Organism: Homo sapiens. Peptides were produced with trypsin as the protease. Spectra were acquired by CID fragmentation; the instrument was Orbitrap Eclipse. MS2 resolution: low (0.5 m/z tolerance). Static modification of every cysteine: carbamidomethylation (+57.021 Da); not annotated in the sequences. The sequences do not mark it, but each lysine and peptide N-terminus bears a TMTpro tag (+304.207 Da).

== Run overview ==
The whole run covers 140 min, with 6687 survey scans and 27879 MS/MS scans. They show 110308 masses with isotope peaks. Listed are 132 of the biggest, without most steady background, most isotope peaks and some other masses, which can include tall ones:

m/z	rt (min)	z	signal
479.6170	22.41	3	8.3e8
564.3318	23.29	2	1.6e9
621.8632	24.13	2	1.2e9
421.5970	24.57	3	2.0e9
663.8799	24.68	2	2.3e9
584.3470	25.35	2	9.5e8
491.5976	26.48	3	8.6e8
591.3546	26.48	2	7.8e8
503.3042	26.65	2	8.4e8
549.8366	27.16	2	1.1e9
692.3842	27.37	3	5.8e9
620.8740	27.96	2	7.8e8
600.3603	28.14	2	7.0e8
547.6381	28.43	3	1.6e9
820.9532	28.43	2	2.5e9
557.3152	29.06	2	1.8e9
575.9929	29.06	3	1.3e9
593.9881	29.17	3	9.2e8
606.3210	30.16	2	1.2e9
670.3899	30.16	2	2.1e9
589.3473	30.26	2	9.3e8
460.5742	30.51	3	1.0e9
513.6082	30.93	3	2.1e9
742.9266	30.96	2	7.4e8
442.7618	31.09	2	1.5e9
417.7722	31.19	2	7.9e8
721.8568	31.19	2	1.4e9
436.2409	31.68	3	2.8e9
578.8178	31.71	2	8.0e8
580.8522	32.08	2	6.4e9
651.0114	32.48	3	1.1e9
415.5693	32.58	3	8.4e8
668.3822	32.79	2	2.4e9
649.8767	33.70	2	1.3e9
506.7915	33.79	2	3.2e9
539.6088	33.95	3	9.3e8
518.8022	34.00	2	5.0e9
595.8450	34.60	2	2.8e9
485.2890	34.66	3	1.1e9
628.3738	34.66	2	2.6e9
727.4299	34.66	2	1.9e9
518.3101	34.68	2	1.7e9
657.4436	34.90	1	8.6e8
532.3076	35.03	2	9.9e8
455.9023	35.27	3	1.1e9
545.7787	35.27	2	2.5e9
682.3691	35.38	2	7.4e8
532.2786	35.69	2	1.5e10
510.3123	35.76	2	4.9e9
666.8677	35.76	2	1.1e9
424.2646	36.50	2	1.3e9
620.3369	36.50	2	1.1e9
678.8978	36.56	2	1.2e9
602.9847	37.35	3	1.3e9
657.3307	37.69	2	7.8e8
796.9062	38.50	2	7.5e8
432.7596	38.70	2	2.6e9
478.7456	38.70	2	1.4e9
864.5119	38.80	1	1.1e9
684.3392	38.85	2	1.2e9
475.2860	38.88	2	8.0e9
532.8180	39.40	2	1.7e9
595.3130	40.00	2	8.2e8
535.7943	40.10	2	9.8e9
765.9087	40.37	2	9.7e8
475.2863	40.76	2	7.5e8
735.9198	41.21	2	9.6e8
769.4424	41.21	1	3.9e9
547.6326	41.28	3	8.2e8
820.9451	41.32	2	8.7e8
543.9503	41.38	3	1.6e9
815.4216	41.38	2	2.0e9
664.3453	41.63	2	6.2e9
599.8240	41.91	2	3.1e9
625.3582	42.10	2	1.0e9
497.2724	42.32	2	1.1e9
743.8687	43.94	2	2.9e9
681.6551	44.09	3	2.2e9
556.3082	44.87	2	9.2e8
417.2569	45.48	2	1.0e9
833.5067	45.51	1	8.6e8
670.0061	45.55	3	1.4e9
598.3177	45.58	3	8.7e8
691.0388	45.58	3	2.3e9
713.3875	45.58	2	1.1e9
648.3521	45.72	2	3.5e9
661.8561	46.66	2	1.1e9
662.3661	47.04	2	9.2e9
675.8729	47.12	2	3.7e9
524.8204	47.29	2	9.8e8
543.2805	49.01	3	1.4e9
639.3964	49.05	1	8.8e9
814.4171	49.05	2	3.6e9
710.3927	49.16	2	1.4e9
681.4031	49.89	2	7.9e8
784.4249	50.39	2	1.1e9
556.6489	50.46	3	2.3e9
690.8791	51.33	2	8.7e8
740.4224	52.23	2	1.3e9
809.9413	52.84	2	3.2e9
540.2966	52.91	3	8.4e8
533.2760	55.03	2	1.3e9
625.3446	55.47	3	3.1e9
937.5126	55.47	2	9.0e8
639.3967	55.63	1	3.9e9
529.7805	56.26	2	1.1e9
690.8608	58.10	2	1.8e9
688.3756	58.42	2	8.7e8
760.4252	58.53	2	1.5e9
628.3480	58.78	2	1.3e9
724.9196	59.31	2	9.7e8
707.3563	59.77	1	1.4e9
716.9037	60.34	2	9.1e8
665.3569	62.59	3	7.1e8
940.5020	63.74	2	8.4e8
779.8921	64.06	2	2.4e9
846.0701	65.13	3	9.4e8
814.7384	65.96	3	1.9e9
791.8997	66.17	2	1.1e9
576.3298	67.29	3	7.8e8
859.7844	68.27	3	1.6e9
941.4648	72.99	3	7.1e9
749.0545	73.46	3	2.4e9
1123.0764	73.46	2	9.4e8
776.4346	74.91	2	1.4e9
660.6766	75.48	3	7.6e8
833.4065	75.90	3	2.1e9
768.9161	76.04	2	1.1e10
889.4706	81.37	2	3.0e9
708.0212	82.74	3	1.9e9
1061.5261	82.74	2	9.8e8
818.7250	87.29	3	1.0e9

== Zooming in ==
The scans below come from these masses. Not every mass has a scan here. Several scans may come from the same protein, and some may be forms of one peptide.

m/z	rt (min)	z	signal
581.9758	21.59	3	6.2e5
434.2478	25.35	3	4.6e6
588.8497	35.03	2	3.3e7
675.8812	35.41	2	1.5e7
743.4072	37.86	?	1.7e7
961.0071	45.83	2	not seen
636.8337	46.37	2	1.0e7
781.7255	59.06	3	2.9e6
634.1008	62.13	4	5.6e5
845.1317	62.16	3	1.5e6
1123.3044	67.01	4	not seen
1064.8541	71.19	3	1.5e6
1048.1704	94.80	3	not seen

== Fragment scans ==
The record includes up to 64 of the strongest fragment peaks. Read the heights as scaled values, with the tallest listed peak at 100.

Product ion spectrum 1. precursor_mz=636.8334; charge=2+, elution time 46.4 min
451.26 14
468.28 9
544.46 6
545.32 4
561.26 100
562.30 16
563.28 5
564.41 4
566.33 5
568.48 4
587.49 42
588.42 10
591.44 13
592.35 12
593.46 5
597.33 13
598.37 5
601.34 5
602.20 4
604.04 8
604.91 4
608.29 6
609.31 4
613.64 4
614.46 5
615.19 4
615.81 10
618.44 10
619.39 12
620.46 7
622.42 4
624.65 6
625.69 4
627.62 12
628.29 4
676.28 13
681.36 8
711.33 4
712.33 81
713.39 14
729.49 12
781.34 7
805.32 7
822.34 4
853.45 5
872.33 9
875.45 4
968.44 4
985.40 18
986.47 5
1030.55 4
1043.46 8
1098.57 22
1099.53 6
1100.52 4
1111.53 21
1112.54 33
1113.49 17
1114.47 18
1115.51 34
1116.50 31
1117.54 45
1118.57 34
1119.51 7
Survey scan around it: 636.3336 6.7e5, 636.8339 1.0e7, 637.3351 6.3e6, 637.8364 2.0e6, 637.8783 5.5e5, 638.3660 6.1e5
Fragment assignments: b1 (468.28); y4 (561.26); y4 M+1 (562.30); b2 (597.33); b2 M+1 (598.37); precursor-H2O 2+ (627.62); y5 (676.28); b3 (712.33); b3 M+1 (713.39); y6 (805.32); b4 (872.33); b5 (985.40); b5 M+1 (986.47); b6 (1098.57); b6 M+1 (1099.53)
Best match: YEDCLIR
Match confidence: near certain
Could also be: n/a
Protein: Symplekin (SYMPK, Q92797)

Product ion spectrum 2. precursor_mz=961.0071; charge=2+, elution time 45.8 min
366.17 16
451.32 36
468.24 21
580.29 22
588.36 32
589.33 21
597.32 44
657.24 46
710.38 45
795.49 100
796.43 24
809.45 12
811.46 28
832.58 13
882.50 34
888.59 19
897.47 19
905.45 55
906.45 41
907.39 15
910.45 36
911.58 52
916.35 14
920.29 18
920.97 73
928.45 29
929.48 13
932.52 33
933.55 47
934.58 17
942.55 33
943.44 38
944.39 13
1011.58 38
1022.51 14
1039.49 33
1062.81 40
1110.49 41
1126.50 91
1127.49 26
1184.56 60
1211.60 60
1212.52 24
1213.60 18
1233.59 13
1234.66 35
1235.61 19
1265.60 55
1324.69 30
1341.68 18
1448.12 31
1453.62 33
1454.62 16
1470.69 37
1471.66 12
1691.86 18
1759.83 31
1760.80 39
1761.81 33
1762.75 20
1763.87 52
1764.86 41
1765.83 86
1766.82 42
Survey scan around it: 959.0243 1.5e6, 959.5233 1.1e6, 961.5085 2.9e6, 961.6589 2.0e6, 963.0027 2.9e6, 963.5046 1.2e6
Fragment assignments: y1 (451.32); b1 (468.24); y2 (580.29); b2 (597.32); b3 (710.38); y4 (795.49); y4 M+1 (796.43); b4 (811.46); b5 (882.50); y5 (910.45); b6 (1011.58); y6-NH3 (1022.51); y6 (1039.49); y7 (1110.49); b7 (1126.50); b7 M+1 (1127.49); y8 (1211.60); y8 M+1 (1212.52); b8 (1213.60); y9 (1324.69); b9 (1341.68); y10 (1453.62); y10 M+1 (1454.62); b10 (1470.69); b10 M+1 (1471.66)
Best match: YEITAEDSQEK
Match confidence: near certain
Could also be: n/a
Protein: Phosphorylated adapter RNA export protein (PHAX, Q9H814)

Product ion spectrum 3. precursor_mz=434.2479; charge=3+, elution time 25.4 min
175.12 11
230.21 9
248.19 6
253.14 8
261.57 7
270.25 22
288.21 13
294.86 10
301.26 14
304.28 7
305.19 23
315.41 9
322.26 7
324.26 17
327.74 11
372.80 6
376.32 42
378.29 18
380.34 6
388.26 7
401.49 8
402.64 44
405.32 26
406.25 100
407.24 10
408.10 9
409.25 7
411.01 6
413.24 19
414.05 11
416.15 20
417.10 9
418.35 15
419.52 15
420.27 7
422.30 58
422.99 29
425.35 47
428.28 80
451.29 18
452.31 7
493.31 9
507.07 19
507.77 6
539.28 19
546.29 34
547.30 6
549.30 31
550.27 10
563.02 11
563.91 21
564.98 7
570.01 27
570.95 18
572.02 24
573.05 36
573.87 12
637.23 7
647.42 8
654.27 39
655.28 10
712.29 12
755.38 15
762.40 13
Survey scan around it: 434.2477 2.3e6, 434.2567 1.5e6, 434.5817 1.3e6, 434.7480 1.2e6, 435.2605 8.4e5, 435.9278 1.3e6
Fragment assignments: y1 (175.12); y4 2+ or y2-H2O (270.25); y2 (288.21); y5 2+ (327.74); b4-H2O 2+ (372.80); y6 2+ (378.29); a1 (405.32); y3 (425.35); precursor-H2O 3+ (428.28); y4 (539.28); b2 (546.29); b2 M+1 (547.30); b7 2+ (563.91); y5-NH3 (637.23); b3 (647.42); y5 (654.27); y5 M+1 (655.28); y6 (755.38); b4 (762.40)
Best match: QLTDNHIR
Match confidence: near certain
Could also be: n/a
Protein: Unconventional myosin-VIIa (MYO7A, Q13402)

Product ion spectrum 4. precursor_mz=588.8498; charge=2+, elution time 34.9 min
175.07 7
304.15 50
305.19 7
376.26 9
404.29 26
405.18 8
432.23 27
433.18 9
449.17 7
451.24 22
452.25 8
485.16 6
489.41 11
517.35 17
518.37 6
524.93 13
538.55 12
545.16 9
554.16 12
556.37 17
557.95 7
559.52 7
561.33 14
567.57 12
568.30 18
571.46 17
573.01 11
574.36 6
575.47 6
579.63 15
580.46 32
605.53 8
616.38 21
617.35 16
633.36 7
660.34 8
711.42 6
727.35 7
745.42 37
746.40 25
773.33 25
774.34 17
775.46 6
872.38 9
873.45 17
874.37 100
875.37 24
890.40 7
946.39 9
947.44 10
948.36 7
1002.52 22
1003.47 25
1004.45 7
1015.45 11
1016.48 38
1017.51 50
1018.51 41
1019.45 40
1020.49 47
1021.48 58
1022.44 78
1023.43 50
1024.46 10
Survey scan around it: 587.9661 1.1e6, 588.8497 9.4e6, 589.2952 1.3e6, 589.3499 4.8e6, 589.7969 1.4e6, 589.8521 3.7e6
Fragment assignments: y1 (175.07); y2 (304.15); a1 (376.26); b1 (404.29); b1 M+1 (405.18); y3 (432.23); y3 M+1 (433.18); a2 (489.41); b2 (517.35); b2 M+1 (518.37); y4 (561.33); b3 (616.38); y5 (660.34); b4-H2O (727.35); b4 (745.42); y6 (773.33); b5 (873.45); b6 (1002.52)
Best match: VLVEQER
Match confidence: near certain
Could also be: n/a
Protein: Sickle tail protein homolog (KIAA1217, Q5T5P2)

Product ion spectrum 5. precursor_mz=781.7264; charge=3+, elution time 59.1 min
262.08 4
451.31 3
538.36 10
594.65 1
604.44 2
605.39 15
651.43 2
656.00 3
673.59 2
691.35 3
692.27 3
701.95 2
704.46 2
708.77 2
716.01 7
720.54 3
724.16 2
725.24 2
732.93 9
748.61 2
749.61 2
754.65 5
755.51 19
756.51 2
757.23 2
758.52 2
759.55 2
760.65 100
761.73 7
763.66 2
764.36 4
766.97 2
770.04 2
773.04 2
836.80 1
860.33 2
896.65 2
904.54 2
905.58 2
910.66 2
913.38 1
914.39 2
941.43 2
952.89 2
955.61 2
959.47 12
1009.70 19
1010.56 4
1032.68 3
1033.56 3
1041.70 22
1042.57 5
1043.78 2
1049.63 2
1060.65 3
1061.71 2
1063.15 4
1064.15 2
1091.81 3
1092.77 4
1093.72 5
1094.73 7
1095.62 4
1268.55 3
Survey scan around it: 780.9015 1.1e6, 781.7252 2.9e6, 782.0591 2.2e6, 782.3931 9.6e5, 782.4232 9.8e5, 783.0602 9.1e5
Fragment assignments: y2 (262.08); b6 2+ (538.36); b8 2+ (651.43); b9 2+ (716.01); b10 2+ (773.04); b14 2+ (1041.70); y10 (1268.55)
Best match: EQIREDILENQFM[Oxidation]DSR
Match confidence: near certain
Could also be: n/a
Protein: Glutathione S-transferase Mu 2 (GSTM2, P28161)

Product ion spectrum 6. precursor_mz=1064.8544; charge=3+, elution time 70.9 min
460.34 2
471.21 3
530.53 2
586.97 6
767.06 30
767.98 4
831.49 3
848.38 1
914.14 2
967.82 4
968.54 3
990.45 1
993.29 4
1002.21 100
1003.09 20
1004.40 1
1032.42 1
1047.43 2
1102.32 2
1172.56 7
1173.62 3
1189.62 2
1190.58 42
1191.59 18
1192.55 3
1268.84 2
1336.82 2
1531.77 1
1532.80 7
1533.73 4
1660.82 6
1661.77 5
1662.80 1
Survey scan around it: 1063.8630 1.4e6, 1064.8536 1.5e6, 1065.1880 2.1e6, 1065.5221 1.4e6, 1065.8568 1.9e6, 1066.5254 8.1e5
Fragment assignments: b6 2+ (460.34); y15 2+ (767.06); b5 (848.38); b7 (990.45); y19 2+ (1002.21); y21 2+ (1102.32); b9-H2O (1172.56); b9 (1190.58); b9 M+1 (1191.59); b23 2+ (1336.82); b12 (1531.77); y15 (1532.80); y15 M+1 (1533.73); b13 (1660.82)
Best match: GQDQDAASIPPFEPPGPGSYENLSTGTR
Match confidence: toss-up
Could also be: n/a
Protein: E3 ubiquitin-protein ligase HACE1 (HACE1, Q8IYU2), if the peptide is right

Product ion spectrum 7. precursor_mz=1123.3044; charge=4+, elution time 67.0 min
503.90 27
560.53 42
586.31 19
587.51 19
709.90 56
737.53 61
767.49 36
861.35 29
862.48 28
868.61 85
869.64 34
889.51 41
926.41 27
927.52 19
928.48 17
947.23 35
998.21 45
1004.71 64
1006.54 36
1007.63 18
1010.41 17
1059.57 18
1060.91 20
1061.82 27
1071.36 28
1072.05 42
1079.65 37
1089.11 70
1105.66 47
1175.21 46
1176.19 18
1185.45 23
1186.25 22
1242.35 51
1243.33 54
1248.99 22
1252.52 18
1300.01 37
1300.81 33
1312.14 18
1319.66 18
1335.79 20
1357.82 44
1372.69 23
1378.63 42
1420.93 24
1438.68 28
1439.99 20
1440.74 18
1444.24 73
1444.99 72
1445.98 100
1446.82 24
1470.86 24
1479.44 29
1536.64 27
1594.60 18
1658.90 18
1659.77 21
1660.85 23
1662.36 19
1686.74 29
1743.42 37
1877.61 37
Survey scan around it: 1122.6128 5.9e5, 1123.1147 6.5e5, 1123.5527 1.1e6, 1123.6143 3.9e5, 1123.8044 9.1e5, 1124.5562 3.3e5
Fragment assignments: b4 2+ (503.90); y7 2+ (560.53); b8 2+ (709.90); b1 (737.53); b9 2+ (767.49); y12 2+ (868.61); b11 2+ (889.51); b12 2+ (947.23); y15 2+ (998.21); b13 2+ (1004.71); b4 (1006.54); b4 M+1 (1007.63); b14 2+ (1060.91); y16 2+ (1071.36); b16 2+ (1175.21); y18 2+ (1185.45); y19 2+ (1242.35); b17 2+ (1248.99); y20 2+ (1300.01); b20 2+ (1378.63); y23 2+ (1479.44); y24 2+ (1536.64); y25 2+ (1594.60); y26 2+ (1658.90); b25 2+ (1686.74); y31 2+ (1877.61)
Best match: KPATPAEDDEDDDIDLFGSDNEEEDKEAAQLR
Match confidence: near certain
Could also be: n/a
Protein: Elongation factor 1-delta (EEF1D, P29692)

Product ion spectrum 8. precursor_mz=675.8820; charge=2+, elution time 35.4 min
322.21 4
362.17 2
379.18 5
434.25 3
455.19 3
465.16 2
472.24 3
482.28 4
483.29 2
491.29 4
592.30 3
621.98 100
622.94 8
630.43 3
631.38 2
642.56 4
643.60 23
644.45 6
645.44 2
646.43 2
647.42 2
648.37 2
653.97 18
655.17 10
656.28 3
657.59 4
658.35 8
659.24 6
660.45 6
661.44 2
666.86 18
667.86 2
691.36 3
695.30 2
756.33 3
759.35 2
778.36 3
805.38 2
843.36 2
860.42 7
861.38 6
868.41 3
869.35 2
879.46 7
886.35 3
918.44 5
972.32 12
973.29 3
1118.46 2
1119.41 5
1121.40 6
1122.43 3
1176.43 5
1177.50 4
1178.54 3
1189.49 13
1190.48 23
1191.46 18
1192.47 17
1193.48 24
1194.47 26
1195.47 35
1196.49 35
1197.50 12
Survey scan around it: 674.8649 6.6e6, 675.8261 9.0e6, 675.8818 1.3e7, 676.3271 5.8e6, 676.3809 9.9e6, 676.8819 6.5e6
Fragment assignments: b1 (362.17); y4-NH3 (455.19); y4 (472.24); b2 (491.29); b3 (592.30); y6 (660.45); y6 M+1 (661.44); precursor-H2O 2+ (666.86); b4 (691.36); y7 (759.35); b5 (778.36); y8-NH3 (843.36); y8 (860.42); b6 (879.46)
Best match: GETVSTPLSR
Match confidence: near certain
Could also be: n/a
Protein: Unconventional myosin-VIIa (MYO7A, Q13402)

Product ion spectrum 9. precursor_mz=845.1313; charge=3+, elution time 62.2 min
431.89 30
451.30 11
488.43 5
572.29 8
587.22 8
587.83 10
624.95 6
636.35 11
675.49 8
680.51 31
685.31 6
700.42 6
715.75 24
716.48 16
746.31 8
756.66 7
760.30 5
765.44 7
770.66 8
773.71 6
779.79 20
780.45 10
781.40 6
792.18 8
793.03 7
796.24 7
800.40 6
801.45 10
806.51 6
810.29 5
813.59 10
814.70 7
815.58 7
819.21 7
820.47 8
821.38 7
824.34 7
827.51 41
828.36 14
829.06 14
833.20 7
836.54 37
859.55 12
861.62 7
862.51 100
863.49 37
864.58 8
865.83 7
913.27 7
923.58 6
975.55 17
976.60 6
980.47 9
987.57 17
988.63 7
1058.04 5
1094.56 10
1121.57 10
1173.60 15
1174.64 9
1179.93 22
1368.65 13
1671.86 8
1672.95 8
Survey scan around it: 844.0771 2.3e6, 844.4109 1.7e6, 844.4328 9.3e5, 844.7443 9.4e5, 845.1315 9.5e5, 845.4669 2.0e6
Fragment assignments: y5 2+ (431.89); y1 (451.30); y6 2+ (488.43); y3 (636.35); b3 (675.49); b10 2+ (680.51); b11 2+ (715.75); b4 (746.31); y4 (765.44); b12 2+ (779.79); b13-H2O 2+ (827.51); y13-H2O 2+ (829.06); b13 2+ (836.54); b5 (859.55); y5 (862.51); y5 M+1 (863.49); y6 (975.55); y6 M+1 (976.60); b6 (987.57); b6 M+1 (988.63); b8 (1173.60); y8 (1174.64); b13 (1671.86); b13 M+1 (1672.95)
Best match: ELQALQGEGEAQLPEGQK
Match confidence: near certain
Could also be: n/a
Protein: Unconventional myosin-VIIa (MYO7A, Q13402)

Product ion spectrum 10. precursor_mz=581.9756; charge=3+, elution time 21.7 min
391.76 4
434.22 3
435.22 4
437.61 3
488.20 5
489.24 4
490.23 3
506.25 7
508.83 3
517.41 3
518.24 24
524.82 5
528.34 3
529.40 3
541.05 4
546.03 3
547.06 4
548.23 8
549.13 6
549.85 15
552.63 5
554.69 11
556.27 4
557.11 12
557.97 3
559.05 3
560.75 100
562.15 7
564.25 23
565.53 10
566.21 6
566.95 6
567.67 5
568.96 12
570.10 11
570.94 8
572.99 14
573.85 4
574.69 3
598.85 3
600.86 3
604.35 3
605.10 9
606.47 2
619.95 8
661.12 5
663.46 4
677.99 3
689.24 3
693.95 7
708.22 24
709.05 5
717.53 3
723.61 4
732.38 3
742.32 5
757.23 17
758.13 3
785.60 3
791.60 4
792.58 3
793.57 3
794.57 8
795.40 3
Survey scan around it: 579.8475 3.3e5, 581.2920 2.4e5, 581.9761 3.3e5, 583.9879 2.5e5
Fragment assignments: y4 (506.25); b3 (548.23); y5 (605.10); b9 2+ (619.95); y6 (742.32)
Best match: ATAPQTQHVSPM[Oxidation]R
Match confidence: toss-up
Could also be: n/a
Protein: Elongation factor 1-delta (EEF1D, P29692), if the peptide is right

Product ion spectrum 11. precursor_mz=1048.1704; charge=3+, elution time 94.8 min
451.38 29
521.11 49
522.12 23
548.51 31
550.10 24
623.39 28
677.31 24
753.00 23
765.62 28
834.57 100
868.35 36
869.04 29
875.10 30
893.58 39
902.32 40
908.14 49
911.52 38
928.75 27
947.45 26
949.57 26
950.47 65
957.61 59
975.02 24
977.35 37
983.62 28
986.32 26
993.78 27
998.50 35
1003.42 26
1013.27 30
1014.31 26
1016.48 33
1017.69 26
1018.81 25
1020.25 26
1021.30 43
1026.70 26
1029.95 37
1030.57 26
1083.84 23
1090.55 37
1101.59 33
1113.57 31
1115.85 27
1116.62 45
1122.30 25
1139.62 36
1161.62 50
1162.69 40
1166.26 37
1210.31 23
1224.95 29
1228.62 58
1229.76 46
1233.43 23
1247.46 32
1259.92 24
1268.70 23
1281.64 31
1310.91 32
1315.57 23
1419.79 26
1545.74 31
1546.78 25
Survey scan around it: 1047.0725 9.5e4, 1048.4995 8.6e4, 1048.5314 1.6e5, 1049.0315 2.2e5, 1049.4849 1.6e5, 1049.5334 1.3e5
Fragment assignments: y5 (677.31); b11 2+ (753.00); b12 2+ (834.57); y7 (893.58); b13 2+ (908.14); y15 2+ (947.45); y8 (950.47); b14 2+ (957.61); b6 (977.35); y17 2+ (1026.70); b7 (1090.55); y9 (1113.57); b8 (1161.62); b8 M+1 (1162.69); y10 (1228.62); y10 M+1 (1229.76); b19 2+ (1233.43); b22 2+ (1419.79)
Best match: EDDLAELASQQYFVDYGSEM[Oxidation]ILER via the M+1 peak
Match confidence: very likely
Could also be: n/a
Protein: Unconventional myosin-VIIa (MYO7A, Q13402)

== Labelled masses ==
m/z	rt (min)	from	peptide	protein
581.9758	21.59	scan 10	ATAPQTQHVSPM[Oxidation]R (only a guess)	EEF1D, if the peptide is right
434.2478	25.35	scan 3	QLTDNHIR	MYO7A
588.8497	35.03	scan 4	VLVEQER	KIAA1217
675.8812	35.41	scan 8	GETVSTPLSR	MYO7A
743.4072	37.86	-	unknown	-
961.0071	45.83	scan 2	YEITAEDSQEK	PHAX
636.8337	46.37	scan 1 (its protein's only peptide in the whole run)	YEDCLIR	SYMPK (rests on one peptide)
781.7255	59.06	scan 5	EQIREDILENQFM[Oxidation]DSR	GSTM2
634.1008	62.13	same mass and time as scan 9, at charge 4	ELQALQGEGEAQLPEGQK	MYO7A
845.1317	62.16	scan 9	ELQALQGEGEAQLPEGQK	MYO7A
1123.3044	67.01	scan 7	KPATPAEDDEDDDIDLFGSDNEEEDKEAAQLR	EEF1D
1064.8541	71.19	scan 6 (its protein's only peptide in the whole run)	GQDQDAASIPPFEPPGPGSYENLSTGTR (uncertain)	HACE1, if the peptide is right (rests on one peptide)
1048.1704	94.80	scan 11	EDDLAELASQQYFVDYGSEM[Oxidation]ILER via the M+1 peak	MYO7A

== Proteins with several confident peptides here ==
- Scans 3, 8, 9 and 11: 4 peptides of Unconventional myosin-VIIa (MYO7A, Q13402). These scans cover residues 379-388, 1086-1103, 1385-1408 and 1820-1827 of its 2215 residues.